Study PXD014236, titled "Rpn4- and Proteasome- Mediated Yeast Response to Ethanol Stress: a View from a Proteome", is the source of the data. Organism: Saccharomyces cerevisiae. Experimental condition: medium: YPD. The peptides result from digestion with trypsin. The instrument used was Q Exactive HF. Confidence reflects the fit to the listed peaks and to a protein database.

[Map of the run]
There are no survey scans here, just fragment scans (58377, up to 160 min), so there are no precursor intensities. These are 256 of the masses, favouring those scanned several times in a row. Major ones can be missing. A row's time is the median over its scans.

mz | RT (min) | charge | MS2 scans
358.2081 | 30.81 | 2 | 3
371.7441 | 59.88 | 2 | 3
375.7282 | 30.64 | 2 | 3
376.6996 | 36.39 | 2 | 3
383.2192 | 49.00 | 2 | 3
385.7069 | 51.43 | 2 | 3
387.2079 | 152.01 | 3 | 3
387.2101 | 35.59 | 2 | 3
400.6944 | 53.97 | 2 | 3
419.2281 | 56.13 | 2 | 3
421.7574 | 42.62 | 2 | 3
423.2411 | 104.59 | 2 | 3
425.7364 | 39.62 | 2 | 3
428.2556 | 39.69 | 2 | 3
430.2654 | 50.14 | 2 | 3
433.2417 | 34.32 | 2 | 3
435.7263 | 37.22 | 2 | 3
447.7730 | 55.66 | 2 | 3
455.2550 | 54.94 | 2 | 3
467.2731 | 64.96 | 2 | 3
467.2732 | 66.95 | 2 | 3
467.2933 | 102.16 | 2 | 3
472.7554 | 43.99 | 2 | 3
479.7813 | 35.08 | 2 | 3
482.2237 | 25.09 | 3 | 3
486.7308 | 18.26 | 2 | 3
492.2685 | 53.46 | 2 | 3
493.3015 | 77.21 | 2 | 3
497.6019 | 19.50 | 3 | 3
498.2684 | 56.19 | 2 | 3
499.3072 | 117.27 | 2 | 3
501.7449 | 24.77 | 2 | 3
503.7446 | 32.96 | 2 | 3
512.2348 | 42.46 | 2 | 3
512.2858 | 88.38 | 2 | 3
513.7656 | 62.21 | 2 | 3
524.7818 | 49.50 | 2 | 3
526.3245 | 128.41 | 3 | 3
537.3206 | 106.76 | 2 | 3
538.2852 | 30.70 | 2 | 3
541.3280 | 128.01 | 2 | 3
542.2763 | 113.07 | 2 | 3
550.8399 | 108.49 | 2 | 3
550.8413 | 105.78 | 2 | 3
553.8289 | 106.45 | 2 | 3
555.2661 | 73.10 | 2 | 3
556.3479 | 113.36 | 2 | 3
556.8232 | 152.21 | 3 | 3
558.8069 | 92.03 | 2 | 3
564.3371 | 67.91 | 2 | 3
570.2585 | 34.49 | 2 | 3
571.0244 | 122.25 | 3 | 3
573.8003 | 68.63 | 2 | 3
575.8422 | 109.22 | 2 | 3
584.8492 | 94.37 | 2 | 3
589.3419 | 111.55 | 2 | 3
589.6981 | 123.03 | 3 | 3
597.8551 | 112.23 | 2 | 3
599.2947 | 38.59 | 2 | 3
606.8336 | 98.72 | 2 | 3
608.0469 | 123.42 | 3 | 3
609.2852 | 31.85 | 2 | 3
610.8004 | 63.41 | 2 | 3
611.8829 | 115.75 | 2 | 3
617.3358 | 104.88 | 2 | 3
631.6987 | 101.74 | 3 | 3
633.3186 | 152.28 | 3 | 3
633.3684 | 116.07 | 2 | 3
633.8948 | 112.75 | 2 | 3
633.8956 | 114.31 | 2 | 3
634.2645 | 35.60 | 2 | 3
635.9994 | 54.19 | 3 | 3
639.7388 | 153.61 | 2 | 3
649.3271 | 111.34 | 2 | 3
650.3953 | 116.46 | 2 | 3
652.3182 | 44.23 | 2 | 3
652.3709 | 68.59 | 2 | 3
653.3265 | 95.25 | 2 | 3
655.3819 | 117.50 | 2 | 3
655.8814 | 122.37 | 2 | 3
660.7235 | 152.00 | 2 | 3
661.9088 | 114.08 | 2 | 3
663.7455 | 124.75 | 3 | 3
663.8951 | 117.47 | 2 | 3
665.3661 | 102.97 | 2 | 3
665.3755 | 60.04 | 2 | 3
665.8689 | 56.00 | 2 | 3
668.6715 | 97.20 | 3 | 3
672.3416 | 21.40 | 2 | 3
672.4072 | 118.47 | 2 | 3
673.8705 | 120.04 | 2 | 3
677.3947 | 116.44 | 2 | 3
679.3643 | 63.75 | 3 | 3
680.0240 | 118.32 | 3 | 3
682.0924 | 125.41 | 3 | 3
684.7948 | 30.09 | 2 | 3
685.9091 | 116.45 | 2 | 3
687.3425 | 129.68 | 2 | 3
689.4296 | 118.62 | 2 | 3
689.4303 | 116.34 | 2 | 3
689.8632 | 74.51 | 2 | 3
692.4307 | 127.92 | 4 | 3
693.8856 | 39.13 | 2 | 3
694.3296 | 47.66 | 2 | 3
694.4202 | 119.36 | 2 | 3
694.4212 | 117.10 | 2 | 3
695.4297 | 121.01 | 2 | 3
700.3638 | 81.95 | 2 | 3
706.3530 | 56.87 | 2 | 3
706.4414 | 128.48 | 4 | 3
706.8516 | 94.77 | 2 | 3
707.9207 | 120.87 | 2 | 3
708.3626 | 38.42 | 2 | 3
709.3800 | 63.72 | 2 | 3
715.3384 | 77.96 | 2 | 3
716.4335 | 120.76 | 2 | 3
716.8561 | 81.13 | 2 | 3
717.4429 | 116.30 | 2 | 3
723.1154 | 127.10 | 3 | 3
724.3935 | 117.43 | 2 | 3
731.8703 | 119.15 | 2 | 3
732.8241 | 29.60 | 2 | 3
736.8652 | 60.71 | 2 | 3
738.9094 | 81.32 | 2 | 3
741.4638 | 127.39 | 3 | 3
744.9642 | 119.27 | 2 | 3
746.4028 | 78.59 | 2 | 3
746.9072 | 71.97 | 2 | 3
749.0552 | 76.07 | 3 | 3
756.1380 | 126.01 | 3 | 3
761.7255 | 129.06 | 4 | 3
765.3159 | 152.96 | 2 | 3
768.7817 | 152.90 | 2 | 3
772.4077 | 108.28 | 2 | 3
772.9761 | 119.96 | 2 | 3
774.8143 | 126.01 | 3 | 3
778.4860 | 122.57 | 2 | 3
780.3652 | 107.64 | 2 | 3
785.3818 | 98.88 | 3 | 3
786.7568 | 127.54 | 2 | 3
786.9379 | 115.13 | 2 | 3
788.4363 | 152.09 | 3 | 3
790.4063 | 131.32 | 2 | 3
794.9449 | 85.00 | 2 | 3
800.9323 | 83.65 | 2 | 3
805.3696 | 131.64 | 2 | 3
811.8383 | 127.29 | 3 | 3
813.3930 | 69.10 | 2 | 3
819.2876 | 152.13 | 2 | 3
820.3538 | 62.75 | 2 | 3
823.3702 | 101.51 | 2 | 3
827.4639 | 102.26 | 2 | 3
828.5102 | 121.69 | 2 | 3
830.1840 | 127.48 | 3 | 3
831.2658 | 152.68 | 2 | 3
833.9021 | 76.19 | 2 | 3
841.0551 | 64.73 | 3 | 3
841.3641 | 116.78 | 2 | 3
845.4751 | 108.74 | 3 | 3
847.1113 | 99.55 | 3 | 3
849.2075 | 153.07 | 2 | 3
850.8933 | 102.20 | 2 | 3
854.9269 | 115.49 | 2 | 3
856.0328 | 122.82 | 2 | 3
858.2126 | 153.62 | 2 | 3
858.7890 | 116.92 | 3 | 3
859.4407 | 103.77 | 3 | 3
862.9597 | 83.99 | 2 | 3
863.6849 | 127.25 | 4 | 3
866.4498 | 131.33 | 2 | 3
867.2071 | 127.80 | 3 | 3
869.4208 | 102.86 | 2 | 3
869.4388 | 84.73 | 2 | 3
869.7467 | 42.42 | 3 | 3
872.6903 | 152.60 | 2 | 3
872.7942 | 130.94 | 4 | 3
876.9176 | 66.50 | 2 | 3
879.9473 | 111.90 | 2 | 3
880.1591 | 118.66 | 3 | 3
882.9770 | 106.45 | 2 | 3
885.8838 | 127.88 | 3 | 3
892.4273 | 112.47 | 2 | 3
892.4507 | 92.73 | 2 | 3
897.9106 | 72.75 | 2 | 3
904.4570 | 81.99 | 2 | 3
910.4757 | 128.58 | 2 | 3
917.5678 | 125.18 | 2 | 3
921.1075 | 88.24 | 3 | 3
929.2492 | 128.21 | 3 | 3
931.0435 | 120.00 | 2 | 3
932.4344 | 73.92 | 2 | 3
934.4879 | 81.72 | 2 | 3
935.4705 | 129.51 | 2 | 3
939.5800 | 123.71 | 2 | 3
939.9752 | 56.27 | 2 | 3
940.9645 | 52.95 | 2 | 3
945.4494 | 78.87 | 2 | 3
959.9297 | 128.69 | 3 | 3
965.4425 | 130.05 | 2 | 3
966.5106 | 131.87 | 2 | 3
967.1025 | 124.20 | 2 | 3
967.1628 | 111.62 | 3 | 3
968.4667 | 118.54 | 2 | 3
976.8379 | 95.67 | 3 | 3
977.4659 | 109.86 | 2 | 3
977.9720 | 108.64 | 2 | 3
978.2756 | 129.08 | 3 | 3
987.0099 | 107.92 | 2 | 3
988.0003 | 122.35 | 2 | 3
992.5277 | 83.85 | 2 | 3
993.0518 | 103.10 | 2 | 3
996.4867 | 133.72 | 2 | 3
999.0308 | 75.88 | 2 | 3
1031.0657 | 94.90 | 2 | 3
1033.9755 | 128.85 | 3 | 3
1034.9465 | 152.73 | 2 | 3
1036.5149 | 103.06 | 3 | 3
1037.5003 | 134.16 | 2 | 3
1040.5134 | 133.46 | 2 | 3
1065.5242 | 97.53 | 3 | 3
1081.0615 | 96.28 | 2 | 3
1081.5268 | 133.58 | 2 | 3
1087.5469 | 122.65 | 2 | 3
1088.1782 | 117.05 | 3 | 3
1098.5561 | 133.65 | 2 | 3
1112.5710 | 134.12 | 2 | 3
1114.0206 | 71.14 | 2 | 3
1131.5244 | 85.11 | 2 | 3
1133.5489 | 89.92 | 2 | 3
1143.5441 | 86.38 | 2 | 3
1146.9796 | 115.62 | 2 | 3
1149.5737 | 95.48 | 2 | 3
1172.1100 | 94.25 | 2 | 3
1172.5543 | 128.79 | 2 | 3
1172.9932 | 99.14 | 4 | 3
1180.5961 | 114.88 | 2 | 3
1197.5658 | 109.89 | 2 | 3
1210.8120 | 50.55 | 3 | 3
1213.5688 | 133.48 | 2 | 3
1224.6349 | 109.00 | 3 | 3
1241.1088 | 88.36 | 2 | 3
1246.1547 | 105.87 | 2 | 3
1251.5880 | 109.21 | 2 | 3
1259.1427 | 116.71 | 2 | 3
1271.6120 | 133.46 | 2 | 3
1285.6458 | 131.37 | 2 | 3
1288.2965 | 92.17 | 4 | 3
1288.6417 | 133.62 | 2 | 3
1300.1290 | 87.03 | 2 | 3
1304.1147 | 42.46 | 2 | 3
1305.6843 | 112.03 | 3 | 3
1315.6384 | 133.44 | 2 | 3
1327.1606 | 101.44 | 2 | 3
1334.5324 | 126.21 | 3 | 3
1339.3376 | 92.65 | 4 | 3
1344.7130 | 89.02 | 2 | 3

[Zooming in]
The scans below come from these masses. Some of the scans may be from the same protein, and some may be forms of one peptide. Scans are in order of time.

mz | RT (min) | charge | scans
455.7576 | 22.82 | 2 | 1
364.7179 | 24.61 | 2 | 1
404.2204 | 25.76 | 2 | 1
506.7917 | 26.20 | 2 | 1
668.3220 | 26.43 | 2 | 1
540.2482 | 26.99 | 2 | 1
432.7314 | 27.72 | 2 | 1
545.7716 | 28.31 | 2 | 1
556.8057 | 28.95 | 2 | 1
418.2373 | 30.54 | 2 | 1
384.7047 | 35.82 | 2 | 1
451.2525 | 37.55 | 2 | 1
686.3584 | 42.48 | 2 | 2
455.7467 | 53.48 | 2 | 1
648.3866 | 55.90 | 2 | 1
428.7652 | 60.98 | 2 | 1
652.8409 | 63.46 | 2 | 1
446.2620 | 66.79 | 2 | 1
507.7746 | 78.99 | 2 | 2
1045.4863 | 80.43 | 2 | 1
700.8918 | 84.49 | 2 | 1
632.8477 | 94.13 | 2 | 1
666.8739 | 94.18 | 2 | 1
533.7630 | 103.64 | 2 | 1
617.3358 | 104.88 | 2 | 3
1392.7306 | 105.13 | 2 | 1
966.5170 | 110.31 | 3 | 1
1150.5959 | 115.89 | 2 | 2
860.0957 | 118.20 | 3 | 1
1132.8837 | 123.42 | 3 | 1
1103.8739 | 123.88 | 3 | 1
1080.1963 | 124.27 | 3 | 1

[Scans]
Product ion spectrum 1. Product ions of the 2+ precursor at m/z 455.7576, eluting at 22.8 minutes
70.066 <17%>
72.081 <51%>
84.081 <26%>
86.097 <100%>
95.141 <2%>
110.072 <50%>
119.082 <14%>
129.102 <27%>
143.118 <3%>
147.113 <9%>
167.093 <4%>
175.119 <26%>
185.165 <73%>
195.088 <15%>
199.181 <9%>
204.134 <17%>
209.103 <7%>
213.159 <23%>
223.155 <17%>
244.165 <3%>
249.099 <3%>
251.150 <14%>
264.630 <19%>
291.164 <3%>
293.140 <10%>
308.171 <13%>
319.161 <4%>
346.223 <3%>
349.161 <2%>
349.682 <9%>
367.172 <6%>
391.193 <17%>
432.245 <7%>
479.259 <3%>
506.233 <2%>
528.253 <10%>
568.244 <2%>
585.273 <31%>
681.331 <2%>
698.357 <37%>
Interpretation: VILGHSER [99%]
Fragment ions:
72.081	imm V
86.097	imm L/I
110.072	imm H
167.093	internal GH-CO
175.119	y1+
185.165	a2+
195.088	internal GH
213.159	b2+
264.630	y4++
293.140	y5++
308.171	internal LGH
349.682	y6++
391.193	y3+
528.253	y4+
568.244	y5-NH3+
585.273	y5+
681.331	y6-NH3+
698.357	y6+

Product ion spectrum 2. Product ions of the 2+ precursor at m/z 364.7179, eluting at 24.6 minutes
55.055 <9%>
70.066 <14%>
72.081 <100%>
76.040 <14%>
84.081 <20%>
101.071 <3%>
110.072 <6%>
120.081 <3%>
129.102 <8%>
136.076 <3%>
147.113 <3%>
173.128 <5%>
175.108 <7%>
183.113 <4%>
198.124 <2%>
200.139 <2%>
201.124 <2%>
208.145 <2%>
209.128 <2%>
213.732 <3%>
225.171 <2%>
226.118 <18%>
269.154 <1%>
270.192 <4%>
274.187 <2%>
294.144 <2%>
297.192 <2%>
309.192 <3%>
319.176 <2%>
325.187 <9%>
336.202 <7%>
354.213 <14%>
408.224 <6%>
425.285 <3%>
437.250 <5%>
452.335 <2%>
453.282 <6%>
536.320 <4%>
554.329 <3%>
Interpretation: KPQVTVG [95%]
Fragment ions:
70.066	imm P
72.081	imm V
76.040	y1+
84.081	imm K-NH3
101.071	imm Q
173.128	internal VT-CO
175.108	y2+
183.113	internal VT-H2O
198.124	internal PQ-CO
201.124	internal VT
208.145	b2-H2O+
209.128	b2-NH3+
226.118	internal PQ
269.154	b5-NH3++
325.187	internal PQV
336.202	b3-H2O+
354.213	b3+
425.285	a4+
453.282	b4+
536.320	b5-H2O+
554.329	b5+

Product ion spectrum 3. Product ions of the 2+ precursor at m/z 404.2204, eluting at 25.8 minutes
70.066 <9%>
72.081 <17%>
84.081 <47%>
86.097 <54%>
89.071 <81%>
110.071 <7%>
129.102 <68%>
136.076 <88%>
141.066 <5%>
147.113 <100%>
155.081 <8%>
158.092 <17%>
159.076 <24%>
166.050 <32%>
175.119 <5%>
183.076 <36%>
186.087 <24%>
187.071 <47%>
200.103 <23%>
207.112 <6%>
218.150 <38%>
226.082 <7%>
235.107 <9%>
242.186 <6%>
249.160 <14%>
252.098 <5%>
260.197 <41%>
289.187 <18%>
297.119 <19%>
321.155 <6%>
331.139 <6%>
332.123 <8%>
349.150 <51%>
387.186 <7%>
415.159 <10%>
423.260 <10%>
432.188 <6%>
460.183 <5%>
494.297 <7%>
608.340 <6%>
Interpretation: AQNAYLK [99%]
Fragment ions:
84.081	imm K-NH3
86.097	imm L/I
129.102	y1-H2O+
136.076	imm Y
147.113	y1+
183.076	b2-NH3+
200.103	b2+
242.186	y2-H2O+
260.197	y2+
297.119	b3-NH3+
349.150	internal NAY
423.260	y3+
494.297	y4+
608.340	y5+

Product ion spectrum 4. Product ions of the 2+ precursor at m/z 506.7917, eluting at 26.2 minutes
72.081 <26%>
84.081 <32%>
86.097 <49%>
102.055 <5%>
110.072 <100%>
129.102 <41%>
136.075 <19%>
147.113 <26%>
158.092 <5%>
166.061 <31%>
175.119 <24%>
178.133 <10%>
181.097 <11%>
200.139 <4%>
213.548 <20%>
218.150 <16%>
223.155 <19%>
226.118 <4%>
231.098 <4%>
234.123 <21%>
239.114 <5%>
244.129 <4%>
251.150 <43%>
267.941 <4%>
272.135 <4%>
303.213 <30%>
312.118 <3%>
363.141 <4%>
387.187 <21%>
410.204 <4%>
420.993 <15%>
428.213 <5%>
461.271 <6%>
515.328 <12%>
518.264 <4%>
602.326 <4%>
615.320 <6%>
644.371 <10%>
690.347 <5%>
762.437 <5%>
Interpretation: LHSTIGSVAK [90%]
Fragment ions:
72.081	imm V
84.081	imm K-NH3
86.097	imm L/I
110.072	imm H
129.102	y1-H2O+
147.113	y1+
200.139	y2-H2O+
218.150	y2+
223.155	a2+
226.118	internal GSV-H2O
244.129	internal GSV
251.150	b2+
461.271	y5+
762.437	y8+

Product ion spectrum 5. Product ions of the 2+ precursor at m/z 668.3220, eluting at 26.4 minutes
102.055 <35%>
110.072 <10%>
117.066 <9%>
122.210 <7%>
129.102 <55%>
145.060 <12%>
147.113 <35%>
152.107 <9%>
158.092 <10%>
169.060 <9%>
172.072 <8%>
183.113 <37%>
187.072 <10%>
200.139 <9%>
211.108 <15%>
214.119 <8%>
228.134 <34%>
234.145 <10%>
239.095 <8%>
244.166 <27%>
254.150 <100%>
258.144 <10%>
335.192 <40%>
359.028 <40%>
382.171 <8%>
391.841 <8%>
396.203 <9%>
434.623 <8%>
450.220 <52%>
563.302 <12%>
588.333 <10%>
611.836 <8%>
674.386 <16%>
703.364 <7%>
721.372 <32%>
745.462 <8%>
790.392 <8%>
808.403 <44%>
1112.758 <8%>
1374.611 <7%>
Interpretation: LNNGESGTIDTSK [99%]
Fragment ions:
102.055	imm E
129.102	y1-H2O+
147.113	y1+
200.139	a2+
211.108	b2-NH3+
228.134	b2+
234.145	y2+
335.192	y3+
382.171	b4-NH3+
450.220	y4+
563.302	y5+
703.364	y7-H2O+
721.372	y7+
790.392	y8-H2O+
808.403	y8+

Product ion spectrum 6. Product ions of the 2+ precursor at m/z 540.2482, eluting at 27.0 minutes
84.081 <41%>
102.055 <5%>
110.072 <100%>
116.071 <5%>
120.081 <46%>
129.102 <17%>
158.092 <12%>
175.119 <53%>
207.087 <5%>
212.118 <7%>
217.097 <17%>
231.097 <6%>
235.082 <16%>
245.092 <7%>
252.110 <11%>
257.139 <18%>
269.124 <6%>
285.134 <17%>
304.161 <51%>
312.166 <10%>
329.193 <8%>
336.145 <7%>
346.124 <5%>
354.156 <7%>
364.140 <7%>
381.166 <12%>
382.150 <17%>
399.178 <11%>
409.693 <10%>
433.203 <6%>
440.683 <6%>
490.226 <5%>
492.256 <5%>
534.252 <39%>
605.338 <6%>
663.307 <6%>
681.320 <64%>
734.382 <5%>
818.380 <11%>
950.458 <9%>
Interpretation: FNHFTEER [99%]
Fragment ions:
102.055	imm E
110.072	imm H
120.081	imm F
158.092	y1-NH3+
175.119	y1+
231.097	internal TE
245.092	b2-NH3+
252.110	internal NH
257.139	internal HF-CO
285.134	internal HF
304.161	y2+
381.166	b3-H2O+
382.150	b3-NH3+
399.178	b3+
409.693	y6++
433.203	y3+
534.252	y4+
663.307	y5-H2O+
681.320	y5+
818.380	y6+

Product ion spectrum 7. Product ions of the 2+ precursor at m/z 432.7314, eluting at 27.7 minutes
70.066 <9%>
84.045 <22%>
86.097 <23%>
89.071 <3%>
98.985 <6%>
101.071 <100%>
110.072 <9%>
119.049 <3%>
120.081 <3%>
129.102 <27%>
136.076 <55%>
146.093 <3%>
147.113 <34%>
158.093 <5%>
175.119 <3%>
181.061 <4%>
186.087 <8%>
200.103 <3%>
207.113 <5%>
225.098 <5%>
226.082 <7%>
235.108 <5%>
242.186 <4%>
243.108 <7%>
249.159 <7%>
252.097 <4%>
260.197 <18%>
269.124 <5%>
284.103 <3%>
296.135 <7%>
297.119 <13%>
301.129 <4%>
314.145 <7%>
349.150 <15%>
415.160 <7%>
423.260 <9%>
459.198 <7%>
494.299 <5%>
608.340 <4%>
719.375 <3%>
Compared with scan 3, this peptide measures about 57.02 Da heavier. Recurring here: scan 3's y1+, y2+, y3+, y4+ and y5+.
Interpretation: GAQNAYLK [99%]
Fragment ions:
84.045	imm Q-NH3
86.097	imm L/I
101.071	a2+
129.102	y1-H2O+
136.076	imm Y
147.113	y1+
158.093	internal NA-CO
186.087	internal NA
200.103	internal AQ
207.113	internal AY-CO
235.108	internal AY
242.186	y2-H2O+
243.108	internal QN
260.197	y2+
314.145	internal AQN
349.150	internal NAY
423.260	y3+
494.299	y4+
608.340	y5+
719.375	y6-NH3+

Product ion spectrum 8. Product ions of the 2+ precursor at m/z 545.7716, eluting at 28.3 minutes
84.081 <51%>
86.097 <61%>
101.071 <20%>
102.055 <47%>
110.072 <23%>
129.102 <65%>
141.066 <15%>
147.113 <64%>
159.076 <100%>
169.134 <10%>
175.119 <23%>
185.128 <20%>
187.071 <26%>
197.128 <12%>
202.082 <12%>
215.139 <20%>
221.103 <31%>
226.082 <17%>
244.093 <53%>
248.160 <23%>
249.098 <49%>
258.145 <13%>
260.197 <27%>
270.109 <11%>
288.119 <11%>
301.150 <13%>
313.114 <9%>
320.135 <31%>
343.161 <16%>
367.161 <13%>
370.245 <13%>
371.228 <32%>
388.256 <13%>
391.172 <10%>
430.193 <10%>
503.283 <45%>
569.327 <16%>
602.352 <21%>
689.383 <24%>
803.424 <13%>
Interpretation: TGENSVDQIK [99%]
Fragment ions:
84.081	imm K-NH3
86.097	imm L/I
101.071	imm Q
102.055	imm E
129.102	y1-H2O+
141.066	b2-H2O+
147.113	y1+
159.076	b2+
187.071	internal GE
202.082	internal NS
226.082	internal EN-H2O
244.093	internal EN
260.197	y2+
270.109	b3-H2O+
288.119	b3+
301.150	internal NSV
343.161	internal VDQ
370.245	y3-H2O+
371.228	y3-NH3+
388.256	y3+
430.193	internal ENSV
503.283	y4+
602.352	y5+
689.383	y6+
803.424	y7+

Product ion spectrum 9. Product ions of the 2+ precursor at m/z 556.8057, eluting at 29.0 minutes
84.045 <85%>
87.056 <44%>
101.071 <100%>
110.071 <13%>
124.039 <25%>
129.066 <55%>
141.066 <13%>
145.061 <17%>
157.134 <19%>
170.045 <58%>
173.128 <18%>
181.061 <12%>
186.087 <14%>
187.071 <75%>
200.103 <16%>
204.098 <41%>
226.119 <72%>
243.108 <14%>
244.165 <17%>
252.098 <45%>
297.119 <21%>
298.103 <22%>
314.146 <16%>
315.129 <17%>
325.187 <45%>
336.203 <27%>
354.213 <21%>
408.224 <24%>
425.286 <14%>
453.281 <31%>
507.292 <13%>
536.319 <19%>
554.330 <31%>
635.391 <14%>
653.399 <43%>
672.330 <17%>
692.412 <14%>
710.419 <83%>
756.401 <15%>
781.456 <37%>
Relative to scan 2, this peptide measures about 384.18 Da heavier. Recurring here: scan 2's b3+, b4+ and b5+.
Interpretation: KPQVTVGAQNA [99%]
Fragment ions:
84.045	imm Q-NH3
87.056	imm N
101.071	imm Q
186.087	y2-H2O+
187.071	y2-NH3+
204.098	y2+
314.146	y3-H2O+
315.129	y3-NH3+
325.187	internal PQV
336.203	b3-H2O+
354.213	b3+
425.286	a4+
453.281	b4+
536.319	b5-H2O+
554.330	b5+
635.391	b6-H2O+
653.399	b6+
692.412	b7-H2O+
710.419	b7+
781.456	b8+

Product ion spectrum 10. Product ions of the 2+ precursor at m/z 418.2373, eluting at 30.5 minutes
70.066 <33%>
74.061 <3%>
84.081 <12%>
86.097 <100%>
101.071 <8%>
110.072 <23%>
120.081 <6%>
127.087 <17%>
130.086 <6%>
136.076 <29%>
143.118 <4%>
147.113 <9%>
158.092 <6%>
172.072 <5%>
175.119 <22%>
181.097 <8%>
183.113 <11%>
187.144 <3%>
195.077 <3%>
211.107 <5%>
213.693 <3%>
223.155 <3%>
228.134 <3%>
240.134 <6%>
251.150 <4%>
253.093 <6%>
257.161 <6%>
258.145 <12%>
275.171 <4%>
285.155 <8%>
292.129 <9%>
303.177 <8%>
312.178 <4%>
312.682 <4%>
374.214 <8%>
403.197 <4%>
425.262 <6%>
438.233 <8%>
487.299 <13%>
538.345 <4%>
Interpretation: LNGIYQK [95%]
Fragment ions:
84.081	imm K-NH3
86.097	imm L/I
101.071	imm Q
130.086	y1-NH3+
136.076	imm Y
147.113	y1+
172.072	internal NG
211.107	b2-NH3+
228.134	b2+
257.161	a3+
258.145	y2-NH3+
275.171	y2+
285.155	b3+
292.129	internal YQ
438.233	y3+

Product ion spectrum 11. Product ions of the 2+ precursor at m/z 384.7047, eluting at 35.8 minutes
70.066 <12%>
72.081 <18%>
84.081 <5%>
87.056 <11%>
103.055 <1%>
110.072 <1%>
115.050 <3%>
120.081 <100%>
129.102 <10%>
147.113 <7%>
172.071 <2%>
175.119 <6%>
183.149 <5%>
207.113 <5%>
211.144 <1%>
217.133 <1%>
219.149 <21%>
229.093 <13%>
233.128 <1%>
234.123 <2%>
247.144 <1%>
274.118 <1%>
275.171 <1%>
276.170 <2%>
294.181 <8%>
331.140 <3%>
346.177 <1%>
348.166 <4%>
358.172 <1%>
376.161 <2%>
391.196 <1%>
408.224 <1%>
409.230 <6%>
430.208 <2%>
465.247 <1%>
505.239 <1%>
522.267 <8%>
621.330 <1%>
Interpretation: FVGGNFK [95%]
Fragment ions:
72.081	imm V
84.081	imm K-NH3
87.056	imm N
115.050	internal GG
120.081	imm F
129.102	y1-H2O+
147.113	y1+
172.071	internal GN
219.149	a2+
229.093	internal GGN
233.128	y4++
247.144	b2+
276.170	a3+
294.181	y2+
376.161	internal GGNF
391.196	y3-NH3+
408.224	y3+
465.247	y4+
505.239	y5-NH3+
522.267	y5+
621.330	y6+

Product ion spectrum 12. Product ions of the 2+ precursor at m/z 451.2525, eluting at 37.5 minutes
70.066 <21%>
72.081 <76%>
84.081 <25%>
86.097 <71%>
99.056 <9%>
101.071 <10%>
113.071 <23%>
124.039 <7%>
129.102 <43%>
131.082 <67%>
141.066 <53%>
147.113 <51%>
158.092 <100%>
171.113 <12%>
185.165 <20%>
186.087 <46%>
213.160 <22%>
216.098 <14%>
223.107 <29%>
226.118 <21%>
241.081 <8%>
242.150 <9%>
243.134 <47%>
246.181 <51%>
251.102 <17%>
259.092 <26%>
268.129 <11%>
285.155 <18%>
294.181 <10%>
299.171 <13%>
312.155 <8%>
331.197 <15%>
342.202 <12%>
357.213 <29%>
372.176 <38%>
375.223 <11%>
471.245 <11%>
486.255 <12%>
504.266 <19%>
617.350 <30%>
Interpretation: NAVLEEVK [99%]
Fragment ions:
72.081	imm V
84.081	imm K-NH3
86.097	imm L/I
129.102	y1-H2O+
147.113	y1+
158.092	a2+
171.113	internal AV
185.165	internal VL-CO
186.087	b2+
213.160	internal VL
241.081	internal EE-H2O
243.134	internal LE
246.181	y2+
259.092	internal EE
268.129	b3-NH3+
285.155	b3+
342.202	internal VLE
357.213	y3-H2O+
372.176	internal LEE
375.223	y3+
471.245	internal VLEE
486.255	y4-H2O+
504.266	y4+
617.350	y5+

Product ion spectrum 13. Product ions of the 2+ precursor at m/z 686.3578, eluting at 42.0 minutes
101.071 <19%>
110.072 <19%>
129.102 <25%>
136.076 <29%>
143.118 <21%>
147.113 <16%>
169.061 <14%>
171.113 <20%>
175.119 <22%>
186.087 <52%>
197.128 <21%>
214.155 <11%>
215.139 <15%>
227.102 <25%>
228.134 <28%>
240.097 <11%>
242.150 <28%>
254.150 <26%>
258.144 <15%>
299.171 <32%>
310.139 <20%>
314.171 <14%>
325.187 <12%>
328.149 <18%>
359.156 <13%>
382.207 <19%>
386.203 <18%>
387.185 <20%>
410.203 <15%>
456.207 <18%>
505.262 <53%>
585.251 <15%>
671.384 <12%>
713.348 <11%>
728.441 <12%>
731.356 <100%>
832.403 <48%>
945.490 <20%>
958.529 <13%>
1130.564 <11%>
Interpretation: AGIGQITPETQEK [99%]
Fragment ions:
101.071	a2+
129.102	y1-H2O+
143.118	internal GI-CO
147.113	y1+
171.113	internal GI
186.087	internal GQ
197.128	internal IT-H2O
214.155	a3+
215.139	internal IT
227.102	internal PE
228.134	internal GIG
242.150	b3+
258.144	y2-H2O+
299.171	b4+
310.139	internal TPE-H2O
328.149	internal TPE
359.156	internal ETQ
386.203	y3-H2O+
387.185	y3-NH3+
410.203	b5-NH3+
456.207	internal PETQ
505.262	y4+
585.251	internal PETQE
713.348	y6-H2O+
731.356	y6+
832.403	y7+
945.490	y8+
1130.564	y10+

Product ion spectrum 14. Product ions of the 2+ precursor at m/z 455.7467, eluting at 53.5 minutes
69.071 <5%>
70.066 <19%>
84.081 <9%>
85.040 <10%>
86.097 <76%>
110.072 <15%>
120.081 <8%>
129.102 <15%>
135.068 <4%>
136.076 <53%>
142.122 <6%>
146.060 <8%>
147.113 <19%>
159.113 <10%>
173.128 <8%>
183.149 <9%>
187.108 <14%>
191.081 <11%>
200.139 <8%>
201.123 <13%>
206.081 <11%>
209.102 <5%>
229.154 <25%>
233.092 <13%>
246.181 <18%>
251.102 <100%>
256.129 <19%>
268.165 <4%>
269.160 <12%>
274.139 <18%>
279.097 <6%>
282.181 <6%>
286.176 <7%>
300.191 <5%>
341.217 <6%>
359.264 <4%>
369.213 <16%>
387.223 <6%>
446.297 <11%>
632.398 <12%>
Interpretation: DYSVSLVK [99%]
Fragment ions:
84.081	imm K-NH3
86.097	imm L/I
129.102	y1-H2O+
136.076	imm Y
147.113	y1+
159.113	internal SV-CO
173.128	internal SL-CO
187.108	internal SV
201.123	internal SL
229.154	y2-NH3+
246.181	y2+
251.102	a2+
256.129	internal SVS-H2O
274.139	internal SVS
279.097	b2+
282.181	internal VSL-H2O
300.191	internal VSL
359.264	y3+
387.223	internal SVSL
446.297	y4+
632.398	y6+

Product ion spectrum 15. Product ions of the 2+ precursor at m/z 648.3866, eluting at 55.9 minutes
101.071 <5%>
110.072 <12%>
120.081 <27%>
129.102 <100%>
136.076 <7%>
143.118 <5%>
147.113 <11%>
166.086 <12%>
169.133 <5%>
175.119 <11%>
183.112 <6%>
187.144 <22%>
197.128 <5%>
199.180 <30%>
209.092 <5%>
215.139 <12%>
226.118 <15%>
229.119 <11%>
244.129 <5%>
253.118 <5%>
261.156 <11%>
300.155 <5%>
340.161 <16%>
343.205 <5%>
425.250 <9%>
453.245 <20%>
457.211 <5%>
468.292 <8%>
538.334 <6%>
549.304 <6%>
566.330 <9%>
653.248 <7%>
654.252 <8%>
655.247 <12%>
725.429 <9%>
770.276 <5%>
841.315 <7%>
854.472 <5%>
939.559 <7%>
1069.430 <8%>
Interpretation: DLKPQNLLINK [90%]
Fragment ions:
101.071	imm Q
129.102	y1-H2O+
147.113	y1+
229.119	b2+
244.129	y2-NH3+
261.156	y2+
566.330	b10-H2O++
939.559	y8+

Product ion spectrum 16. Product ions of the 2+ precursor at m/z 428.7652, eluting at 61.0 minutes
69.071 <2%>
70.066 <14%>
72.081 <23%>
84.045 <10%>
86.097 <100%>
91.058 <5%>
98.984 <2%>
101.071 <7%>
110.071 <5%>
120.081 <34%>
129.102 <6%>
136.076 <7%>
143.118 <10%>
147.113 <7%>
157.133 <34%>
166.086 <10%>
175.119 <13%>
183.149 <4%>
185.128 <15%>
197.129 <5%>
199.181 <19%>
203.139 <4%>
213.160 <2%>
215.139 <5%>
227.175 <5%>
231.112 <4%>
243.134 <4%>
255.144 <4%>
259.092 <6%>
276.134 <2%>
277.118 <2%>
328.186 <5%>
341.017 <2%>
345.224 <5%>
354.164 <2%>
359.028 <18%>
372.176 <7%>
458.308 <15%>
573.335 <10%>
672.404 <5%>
Interpretation: ALVDLVAR [99%]
Fragment ions:
72.081	imm V
86.097	imm L/I
157.133	a2+
175.119	y1+
185.128	b2+
213.160	internal LV
328.186	internal LVD
345.224	y3+
458.308	y4+
573.335	y5+
672.404	y6+

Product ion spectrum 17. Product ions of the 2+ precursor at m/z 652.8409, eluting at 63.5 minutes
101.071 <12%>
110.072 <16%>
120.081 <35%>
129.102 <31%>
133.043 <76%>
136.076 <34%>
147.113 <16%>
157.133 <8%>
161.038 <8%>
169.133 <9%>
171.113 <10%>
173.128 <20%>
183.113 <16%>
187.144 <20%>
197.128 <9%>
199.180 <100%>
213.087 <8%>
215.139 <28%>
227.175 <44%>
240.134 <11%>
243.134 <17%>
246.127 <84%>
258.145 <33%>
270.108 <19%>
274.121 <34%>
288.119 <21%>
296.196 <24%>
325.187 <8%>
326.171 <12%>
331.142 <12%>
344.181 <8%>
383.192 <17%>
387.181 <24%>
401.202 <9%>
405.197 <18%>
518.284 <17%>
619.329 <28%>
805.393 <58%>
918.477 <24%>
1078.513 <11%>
Interpretation: ILC[Carbamidomethyl]IGETLEEK [99%]
Fragment ions:
129.102	y1-H2O+
133.043	imm C(cam)
147.113	y1+
199.180	a2+
227.175	b2+
258.145	y2-H2O+
270.108	internal GET-H2O
288.119	internal GET
326.171	internal ETL-H2O
331.142	internal C[Carbamidomethyl]IG
344.181	internal ETL
401.202	internal IGET
405.197	y3+
518.284	y4+
619.329	y5+
805.393	y7+
918.477	y8+
1078.513	y9+

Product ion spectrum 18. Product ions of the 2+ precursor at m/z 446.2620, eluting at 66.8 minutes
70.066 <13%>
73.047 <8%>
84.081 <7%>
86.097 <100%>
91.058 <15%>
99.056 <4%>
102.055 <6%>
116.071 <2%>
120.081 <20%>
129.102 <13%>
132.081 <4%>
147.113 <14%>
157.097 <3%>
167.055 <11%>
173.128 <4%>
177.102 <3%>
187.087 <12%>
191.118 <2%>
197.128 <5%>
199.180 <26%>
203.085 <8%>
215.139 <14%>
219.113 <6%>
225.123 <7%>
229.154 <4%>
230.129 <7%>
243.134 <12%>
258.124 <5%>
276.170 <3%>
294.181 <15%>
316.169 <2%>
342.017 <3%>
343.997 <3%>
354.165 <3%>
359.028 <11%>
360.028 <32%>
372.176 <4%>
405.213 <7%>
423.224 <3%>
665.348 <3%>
Interpretation: LIELEFK [95%]
Fragment ions:
84.081	imm K-NH3
86.097	imm L/I
102.055	imm E
120.081	imm F
129.102	y1-H2O+
147.113	y1+
199.180	a2+
215.139	internal IE-CO
225.123	internal IE-H2O
243.134	internal IE
276.170	y2-H2O+
294.181	y2+
354.165	internal ELE-H2O
372.176	internal ELE
405.213	y3-H2O+
423.224	y3+
665.348	y5+

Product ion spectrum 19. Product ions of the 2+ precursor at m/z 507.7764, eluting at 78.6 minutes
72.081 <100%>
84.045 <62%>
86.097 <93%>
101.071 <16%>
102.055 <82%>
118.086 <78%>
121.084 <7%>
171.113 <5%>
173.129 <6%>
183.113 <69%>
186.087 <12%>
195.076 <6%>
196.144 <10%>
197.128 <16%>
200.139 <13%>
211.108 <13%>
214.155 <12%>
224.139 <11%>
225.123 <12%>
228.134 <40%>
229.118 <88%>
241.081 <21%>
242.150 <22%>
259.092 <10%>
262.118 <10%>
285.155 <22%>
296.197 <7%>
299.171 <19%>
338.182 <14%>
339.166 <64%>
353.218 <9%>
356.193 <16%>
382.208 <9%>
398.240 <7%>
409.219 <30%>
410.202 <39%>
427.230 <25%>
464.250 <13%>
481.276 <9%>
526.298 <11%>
Interpretation: QLNAVLEEV [99%]
Fragment ions:
72.081	imm V
84.045	imm E-H2O
86.097	imm L/I
101.071	a1+
102.055	imm E
118.086	y1+
171.113	internal AV
186.087	internal NA
200.139	internal LN-CO
214.155	a2+
224.139	b2-H2O+
225.123	b2-NH3+
228.134	internal LN
229.118	y2-H2O+
241.081	internal EE-H2O
242.150	b2+
259.092	internal EE
285.155	internal NAV
299.171	internal LNA
338.182	b3-H2O+
339.166	b3-NH3+
356.193	b3+
398.240	internal LNAV
409.219	b4-H2O+
410.202	b4-NH3+
427.230	b4+
526.298	b5+

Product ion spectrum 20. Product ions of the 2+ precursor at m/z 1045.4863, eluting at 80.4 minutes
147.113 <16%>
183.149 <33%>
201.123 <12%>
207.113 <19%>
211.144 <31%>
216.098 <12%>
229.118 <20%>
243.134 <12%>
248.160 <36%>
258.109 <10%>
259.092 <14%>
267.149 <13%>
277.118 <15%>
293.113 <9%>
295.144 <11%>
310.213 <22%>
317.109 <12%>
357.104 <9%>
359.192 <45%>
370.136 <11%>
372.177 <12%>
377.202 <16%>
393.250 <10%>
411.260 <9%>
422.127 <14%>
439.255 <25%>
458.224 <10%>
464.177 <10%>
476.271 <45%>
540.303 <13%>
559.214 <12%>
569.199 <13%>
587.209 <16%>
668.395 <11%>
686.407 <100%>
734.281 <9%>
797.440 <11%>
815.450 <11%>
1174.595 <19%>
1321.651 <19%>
Interpretation: FSNN[Deamidated]GTFFETEEPIVETK [80%] / FSN[Deamidated]NGTFFETEEPIVETK [10%]
Fragment ions, taking the likeliest candidate:
147.113	y1+
183.149	internal PI-CO
201.123	internal VE-CO
207.113	a2+
211.144	internal PI
229.118	internal VE
248.160	y2+
259.092	internal EE
267.149	internal FF-CO
277.118	internal FE
295.144	internal FF
310.213	internal PIV
317.109	internal SNN[Deamidated]
359.192	y3-H2O+
377.202	y3+
439.255	internal EPIV
464.177	b4+
476.271	y4+
540.303	internal PIVET
668.395	y6-H2O+
686.407	y6+
797.440	y7-H2O+
815.450	y7+
1321.651	y11+

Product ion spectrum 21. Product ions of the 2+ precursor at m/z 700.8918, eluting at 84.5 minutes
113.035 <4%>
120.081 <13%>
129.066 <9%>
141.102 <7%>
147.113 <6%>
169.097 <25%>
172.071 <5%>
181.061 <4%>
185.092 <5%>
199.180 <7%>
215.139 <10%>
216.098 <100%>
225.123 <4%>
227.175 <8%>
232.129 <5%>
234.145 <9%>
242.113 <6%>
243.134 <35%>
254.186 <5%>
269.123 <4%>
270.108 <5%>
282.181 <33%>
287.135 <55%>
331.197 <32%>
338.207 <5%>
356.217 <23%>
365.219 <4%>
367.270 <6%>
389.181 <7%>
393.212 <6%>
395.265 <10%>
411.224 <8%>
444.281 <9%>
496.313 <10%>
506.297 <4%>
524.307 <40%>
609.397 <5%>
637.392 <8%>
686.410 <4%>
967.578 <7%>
Interpretation: TNAFPAILEIPSK [99%]
Fragment ions:
120.081	imm F
141.102	internal PA-CO
147.113	y1+
169.097	internal PA
185.092	internal PS
199.180	internal IL-CO
215.139	internal LE-CO
216.098	b2+
225.123	internal LE-H2O
227.175	internal IL
234.145	y2+
243.134	internal LE
269.123	b3-H2O+
270.108	b3-NH3+
282.181	internal PAI
287.135	b3+
331.197	y3+
338.207	internal ILE-H2O
356.217	internal ILE
395.265	internal PAIL
444.281	y4+
524.307	internal PAILE
637.392	internal PAILEI
686.410	y6+
967.578	y9+

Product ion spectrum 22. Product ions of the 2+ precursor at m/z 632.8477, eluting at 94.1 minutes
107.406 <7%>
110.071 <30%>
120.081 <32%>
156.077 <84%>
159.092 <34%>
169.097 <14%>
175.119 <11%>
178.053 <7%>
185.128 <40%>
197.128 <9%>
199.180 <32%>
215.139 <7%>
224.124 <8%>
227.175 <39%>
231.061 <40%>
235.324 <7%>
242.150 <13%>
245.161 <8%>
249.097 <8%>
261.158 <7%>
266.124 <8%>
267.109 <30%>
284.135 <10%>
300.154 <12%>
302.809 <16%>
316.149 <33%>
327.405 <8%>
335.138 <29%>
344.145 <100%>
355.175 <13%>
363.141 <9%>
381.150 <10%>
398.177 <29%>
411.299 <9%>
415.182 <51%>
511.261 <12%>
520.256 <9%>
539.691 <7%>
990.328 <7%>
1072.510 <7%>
Interpretation: DDIAILLINQH [99%]
Fragment ions:
110.071	imm H
156.077	y1+
185.128	internal IA
199.180	internal IL-CO
227.175	internal IL
231.061	b2+
266.124	y2-H2O+
267.109	y2-NH3+
284.135	y2+
300.154	internal DIA
316.149	a3+
344.145	b3+
381.150	y3-NH3+
398.177	y3+
411.299	internal IAIL
415.182	b4+
511.261	y4+

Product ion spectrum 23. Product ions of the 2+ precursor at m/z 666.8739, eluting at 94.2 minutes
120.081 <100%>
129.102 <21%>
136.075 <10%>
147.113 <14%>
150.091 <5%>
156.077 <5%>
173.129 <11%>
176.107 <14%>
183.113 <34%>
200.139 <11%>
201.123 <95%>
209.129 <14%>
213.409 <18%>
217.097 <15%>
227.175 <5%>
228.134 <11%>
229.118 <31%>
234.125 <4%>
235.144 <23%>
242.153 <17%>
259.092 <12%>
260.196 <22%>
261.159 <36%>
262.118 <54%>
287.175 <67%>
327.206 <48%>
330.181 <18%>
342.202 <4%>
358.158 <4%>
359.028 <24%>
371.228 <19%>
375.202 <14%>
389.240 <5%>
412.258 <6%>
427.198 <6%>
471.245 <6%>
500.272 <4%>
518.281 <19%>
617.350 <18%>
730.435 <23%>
Interpretation: EVFNILVEELK [99%]
Fragment ions:
120.081	imm F
129.102	y1-H2O+
147.113	y1+
200.139	internal NI-CO
201.123	a2+
227.175	internal IL
228.134	internal NI
229.118	b2+
234.125	internal FN-CO
259.092	internal EE
260.196	y2+
262.118	internal FN
342.202	internal LVE
358.158	internal VEE
371.228	y3-H2O+
375.202	internal FNI
389.240	y3+
471.245	internal LVEE
500.272	y4-H2O+
518.281	y4+
617.350	y5+
730.435	y6+

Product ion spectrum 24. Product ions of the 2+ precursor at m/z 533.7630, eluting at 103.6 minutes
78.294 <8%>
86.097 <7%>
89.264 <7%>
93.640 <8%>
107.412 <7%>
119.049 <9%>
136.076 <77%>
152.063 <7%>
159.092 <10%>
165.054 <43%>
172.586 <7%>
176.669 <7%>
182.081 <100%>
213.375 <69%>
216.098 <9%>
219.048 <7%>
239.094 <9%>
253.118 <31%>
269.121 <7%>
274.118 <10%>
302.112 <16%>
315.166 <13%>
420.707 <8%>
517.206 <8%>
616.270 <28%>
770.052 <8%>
Interpretation: DWTNVVVAY [99%]
Fragment ions:
136.076	imm Y
159.092	imm W
182.081	y1+
216.098	internal TN
253.118	y2+
274.118	a2+
302.112	b2+
315.166	internal TNV
517.206	b4+
616.270	b5+

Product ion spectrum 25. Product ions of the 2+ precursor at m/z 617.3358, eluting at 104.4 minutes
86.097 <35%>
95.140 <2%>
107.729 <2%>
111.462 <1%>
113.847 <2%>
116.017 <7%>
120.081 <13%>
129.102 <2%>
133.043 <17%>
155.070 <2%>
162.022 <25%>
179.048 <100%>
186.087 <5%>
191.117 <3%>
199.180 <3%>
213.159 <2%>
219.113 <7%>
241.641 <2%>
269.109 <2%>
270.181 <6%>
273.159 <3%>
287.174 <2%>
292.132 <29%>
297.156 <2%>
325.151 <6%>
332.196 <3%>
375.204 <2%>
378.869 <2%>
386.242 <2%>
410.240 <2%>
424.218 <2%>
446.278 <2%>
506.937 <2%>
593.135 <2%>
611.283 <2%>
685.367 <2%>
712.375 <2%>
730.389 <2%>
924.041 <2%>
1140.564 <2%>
Interpretation: FALGQGVGVILC[Carbamidomethyl] [75%]
Fragment ions:
86.097	imm L/I
120.081	imm F
133.043	imm C(cam)
179.048	y1+
186.087	internal GQ
191.117	a2+
213.159	internal VI
219.113	b2+
270.181	internal GVI
292.132	y2+
332.196	b3+
712.375	b8-H2O+
730.389	b8+

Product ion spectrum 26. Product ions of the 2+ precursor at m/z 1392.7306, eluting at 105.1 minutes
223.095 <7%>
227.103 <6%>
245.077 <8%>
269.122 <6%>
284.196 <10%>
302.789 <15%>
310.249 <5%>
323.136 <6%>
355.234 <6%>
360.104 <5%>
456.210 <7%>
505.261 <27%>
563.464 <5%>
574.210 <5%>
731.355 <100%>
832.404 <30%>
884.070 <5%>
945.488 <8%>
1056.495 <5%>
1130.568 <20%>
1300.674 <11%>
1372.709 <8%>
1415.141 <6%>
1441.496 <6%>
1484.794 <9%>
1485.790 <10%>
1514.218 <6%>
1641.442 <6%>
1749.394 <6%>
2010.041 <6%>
Against scan 13, the neutral mass is about 1412.75 Da heavier. Recurring here: scan 13's y4+, y6+, y7+, y8+ and y10+.
Interpretation: AVIADEDTTTGLLLAGIGQITPETQEK [90%]
Fragment ions:
227.103	internal PE
245.077	internal DE
284.196	b3+
355.234	b4+
360.104	internal DED
456.210	internal PETQ
505.261	y4+
731.355	y6+
832.404	y7+
945.488	y8+
1130.568	y10+
1484.794	b15+
1485.790	b15+ M+1

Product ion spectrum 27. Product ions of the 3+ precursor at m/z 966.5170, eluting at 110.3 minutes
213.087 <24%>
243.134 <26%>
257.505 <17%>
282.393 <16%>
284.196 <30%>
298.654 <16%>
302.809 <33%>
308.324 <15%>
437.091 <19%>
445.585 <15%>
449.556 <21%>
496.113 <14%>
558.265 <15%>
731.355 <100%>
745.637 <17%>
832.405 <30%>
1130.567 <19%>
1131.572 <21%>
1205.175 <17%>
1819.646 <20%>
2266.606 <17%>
Interpretation: IAVIADEDTTTGLLLAGIGQITPETQEK [60%]
Fragment ions:
284.196	b3+
731.355	y6+
832.405	y7+
1130.567	b11+
1131.572	b11+ M+1

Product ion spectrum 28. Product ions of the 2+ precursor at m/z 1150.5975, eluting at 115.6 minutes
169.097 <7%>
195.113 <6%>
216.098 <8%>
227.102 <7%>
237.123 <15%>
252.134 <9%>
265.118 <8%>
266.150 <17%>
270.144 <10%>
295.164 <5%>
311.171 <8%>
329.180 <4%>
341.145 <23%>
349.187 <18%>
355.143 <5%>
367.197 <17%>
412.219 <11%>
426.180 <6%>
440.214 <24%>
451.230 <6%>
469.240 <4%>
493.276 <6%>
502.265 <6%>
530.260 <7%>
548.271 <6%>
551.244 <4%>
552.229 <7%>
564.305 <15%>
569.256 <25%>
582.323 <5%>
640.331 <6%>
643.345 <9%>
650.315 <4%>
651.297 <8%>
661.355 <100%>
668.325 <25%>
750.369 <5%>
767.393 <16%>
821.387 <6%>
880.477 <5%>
Interpretation: LNTASIPENVEVVIC[Carbamidomethyl]PPATYL [90%]
Fragment ions:
252.134	internal PAT-H2O
266.150	internal PPA
270.144	internal PAT
295.164	y2+
311.171	b3-H2O+
329.180	b3+
341.145	internal PEN
355.143	internal C[Carbamidomethyl]PP
367.197	internal PPAT
426.180	internal C[Carbamidomethyl]PPA
440.214	internal PENV
469.240	b5-H2O+
530.260	internal PPATY
564.305	y5+
569.256	internal PENVE
582.323	b6-H2O+
643.345	y6-H2O+
661.355	y6+
668.325	internal PENVEV
821.387	y7+

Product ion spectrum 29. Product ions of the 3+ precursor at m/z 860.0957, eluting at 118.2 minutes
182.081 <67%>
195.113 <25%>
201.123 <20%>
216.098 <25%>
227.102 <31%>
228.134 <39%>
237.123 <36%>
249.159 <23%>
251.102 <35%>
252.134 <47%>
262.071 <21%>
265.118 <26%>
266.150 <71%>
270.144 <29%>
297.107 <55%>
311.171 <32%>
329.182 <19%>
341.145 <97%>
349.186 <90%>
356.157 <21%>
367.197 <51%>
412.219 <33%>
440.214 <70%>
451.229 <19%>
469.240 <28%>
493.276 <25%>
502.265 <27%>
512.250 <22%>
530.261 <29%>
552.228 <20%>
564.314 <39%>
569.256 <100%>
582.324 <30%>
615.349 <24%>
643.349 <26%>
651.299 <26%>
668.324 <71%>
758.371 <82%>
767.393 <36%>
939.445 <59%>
Interpretation: LNTASIPENVEVVIC[Carbamidomethyl]PPATYLDY [60%]
Fragment ions:
182.081	y1+
228.134	b2+
252.134	internal PAT-H2O
266.150	internal PPA
270.144	internal PAT
297.107	y2+
311.171	b3-H2O+
329.182	b3+
341.145	internal PEN
367.197	internal PPAT
440.214	internal PENV
469.240	b5-H2O+
530.261	internal PPATY
569.256	internal PENVE
582.324	b6-H2O+
643.349	internal PPATYL
668.324	internal PENVEV
939.445	y8+

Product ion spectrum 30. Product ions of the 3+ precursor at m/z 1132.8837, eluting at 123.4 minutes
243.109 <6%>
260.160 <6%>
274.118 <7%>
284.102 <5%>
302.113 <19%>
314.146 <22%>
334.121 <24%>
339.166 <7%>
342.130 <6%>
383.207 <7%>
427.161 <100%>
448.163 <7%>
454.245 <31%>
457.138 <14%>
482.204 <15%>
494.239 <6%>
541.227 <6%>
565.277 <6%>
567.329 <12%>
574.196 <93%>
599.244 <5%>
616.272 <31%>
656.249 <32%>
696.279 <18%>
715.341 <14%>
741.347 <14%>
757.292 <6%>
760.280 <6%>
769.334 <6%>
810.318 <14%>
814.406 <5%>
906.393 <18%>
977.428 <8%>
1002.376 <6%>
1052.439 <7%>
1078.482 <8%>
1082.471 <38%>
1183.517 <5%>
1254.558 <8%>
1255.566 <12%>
Interpretation: DWTNVVVAYEPVWAIGTGLAATPEDAQDIHAS [90%]
Fragment ions:
274.118	a2+
284.102	b2-H2O+
302.113	b2+
314.146	y3+
342.130	internal PED
383.207	internal PVW
454.245	internal PVWA
541.227	internal PEDAQ
567.329	internal PVWAI
599.244	b5-NH3+
616.272	b5+
656.249	internal PEDAQD
715.341	b6+
741.347	y7+
814.406	b7+
1082.471	y10+
1183.517	y11+
1254.558	y12+

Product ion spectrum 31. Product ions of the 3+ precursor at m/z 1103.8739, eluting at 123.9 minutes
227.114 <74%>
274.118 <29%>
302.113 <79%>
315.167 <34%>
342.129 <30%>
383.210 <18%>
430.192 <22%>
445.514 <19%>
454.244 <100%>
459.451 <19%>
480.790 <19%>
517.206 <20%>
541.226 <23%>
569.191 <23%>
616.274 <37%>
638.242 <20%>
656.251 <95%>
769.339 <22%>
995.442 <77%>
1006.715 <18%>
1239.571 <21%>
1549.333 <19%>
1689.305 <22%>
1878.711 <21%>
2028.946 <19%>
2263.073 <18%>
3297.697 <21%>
Relative to scan 30, the neutral mass is about 87.03 Da lighter. Shared peaks include that scan's b2+ and b5+. Shifted by that mass: scan 30's y3+ to 227.114 (y2+ here), y10+ to 995.442 (y9+ here).
Interpretation: DWTNVVVAYEPVWAIGTGLAATPEDAQDIHA [60%]
Fragment ions:
227.114	y2+
274.118	a2+
302.113	b2+
315.167	internal TNV
342.129	internal PED
383.210	internal PVW
454.244	internal PVWA
517.206	b4+
541.226	internal PEDAQ
616.274	b5+
656.251	internal PEDAQD
769.339	y7+
995.442	y9+

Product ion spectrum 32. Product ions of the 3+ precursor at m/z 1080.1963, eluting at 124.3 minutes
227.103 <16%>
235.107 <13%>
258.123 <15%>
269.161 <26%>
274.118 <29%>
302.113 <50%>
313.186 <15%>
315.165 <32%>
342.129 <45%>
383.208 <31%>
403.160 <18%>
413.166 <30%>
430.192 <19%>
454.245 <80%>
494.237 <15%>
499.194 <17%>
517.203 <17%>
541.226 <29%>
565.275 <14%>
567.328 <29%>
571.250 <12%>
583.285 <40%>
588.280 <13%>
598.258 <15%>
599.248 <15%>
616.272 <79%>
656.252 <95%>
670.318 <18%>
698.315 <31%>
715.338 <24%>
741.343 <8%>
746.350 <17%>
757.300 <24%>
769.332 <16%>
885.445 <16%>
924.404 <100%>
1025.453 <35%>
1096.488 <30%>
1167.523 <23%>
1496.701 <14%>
Compared with scan 30, the neutral mass is about 158.06 Da lighter. Recurring here: scan 30's b2+, b5+ and b6+. Moved by the same mass: scan 30's y7+ to 583.285 (y5+ here), y10+ to 924.404 (y8+ here), y11+ to 1025.453 (y9+ here), y12+ to 1096.488 (y10+ here).
Interpretation: DWTNVVVAYEPVWAIGTGLAATPEDAQDIH [90%]
Fragment ions:
227.103	internal EP
235.107	internal AY
258.123	internal WA
269.161	y2+
274.118	a2+
302.113	b2+
313.186	internal NVV
315.165	internal TNV
342.129	internal PED
383.208	internal PVW
403.160	b3+
413.166	internal PEDA
454.245	internal PVWA
494.237	y4-H2O+
499.194	b4-H2O+
517.203	b4+
541.226	internal PEDAQ
565.275	y5-H2O+
567.328	internal PVWAI
583.285	y5+
588.280	a5+
598.258	b5-H2O+
599.248	b5-NH3+
616.272	b5+
656.252	internal PEDAQD
698.315	y6+
715.338	b6+
885.445	b8+
924.404	y8+
1025.453	y9+
1096.488	y10+
1167.523	y11+

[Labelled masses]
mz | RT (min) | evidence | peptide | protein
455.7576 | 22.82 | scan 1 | VILGHSER | TPI1
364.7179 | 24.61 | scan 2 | KPQVTVG | TPI1
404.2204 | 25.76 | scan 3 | AQNAYLK | TPI1
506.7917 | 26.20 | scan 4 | LHSTIGSVAK | NUP133
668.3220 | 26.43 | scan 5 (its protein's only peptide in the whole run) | LNNGESGTIDTSK | IGO1 (rests on one peptide)
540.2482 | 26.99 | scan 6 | FNHFTEER | VMA7
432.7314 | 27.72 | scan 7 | GAQNAYLK | TPI1
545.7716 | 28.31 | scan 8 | TGENSVDQIK | TPI1
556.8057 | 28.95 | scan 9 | KPQVTVGAQNA | TPI1
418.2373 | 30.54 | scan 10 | LNGIYQK | GLR1
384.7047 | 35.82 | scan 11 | FVGGNFK | TPI1
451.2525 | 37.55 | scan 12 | NAVLEEVK | TPI1
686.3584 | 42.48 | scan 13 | AGIGQITPETQEK | VMA7
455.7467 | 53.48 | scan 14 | DYSVSLVK | TPI1
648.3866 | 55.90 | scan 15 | DLKPQNLLINK | CDC28 (or a close relative)
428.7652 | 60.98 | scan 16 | ALVDLVAR | ELP3
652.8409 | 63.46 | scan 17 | ILC[Carbamidomethyl]IGETLEEK | TPI1
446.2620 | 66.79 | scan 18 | LIELEFK | SEC66
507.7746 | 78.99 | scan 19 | QLNAVLEEV | TPI1
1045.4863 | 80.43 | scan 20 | FSNN[Deamidated]GTFFETEEPIVETK (uncertain) | SEC66
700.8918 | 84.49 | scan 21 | TNAFPAILEIPSK | VMA7
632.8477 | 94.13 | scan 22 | DDIAILLINQH | VMA7
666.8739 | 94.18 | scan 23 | EVFNILVEELK | NUP133
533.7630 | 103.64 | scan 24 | DWTNVVVAY | TPI1
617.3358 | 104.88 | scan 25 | FALGQGVGVILC[Carbamidomethyl] (uncertain) | TPI1, if the peptide is right
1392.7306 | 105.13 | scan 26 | AVIADEDTTTGLLLAGIGQITPETQEK | VMA7
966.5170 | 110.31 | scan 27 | IAVIADEDTTTGLLLAGIGQITPETQEK (uncertain) | VMA7, if the peptide is right
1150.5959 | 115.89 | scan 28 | LNTASIPENVEVVIC[Carbamidomethyl]PPATYL | TPI1
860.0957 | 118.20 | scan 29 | LNTASIPENVEVVIC[Carbamidomethyl]PPATYLDY (uncertain) | TPI1, if the peptide is right
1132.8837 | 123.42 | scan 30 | DWTNVVVAYEPVWAIGTGLAATPEDAQDIHAS | TPI1
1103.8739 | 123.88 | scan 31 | DWTNVVVAYEPVWAIGTGLAATPEDAQDIHA (uncertain) | TPI1, if the peptide is right
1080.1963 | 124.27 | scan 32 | DWTNVVVAYEPVWAIGTGLAATPEDAQDIH | TPI1

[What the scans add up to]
- Scans 1, 2, 3, 7, 8, 9, 11, 12, 14, 17, 19, 24, 28, 30 and 32: 15 peptides of Triosephosphate isomerase (TPI1, P00942). These scans cover residues 6-12, 27-69, 75-84, 91-98, 124-134 and 146-187 of its 248 residues. Scans 25, 29 and 31 may belong here too.
- Scans 4 and 23: 2 peptides of Nucleoporin NUP133 (NUP133, P36161). These scans cover residues 982-992 and 1133-1142 of its 1157 residues.
- Scans 6, 13, 21, 22 and 26: 5 peptides of V-type proton ATPase subunit F (VMA7, P39111). These scans cover residues 9-35, 54-72 and 85-97 of its 118 residues. Scan 27 may belong here too.
- Scans 18 and 20: 2 peptides of Translocation protein SEC66 (SEC66, P33754). These scans cover residues 9-26 and 140-146 of its 206 residues.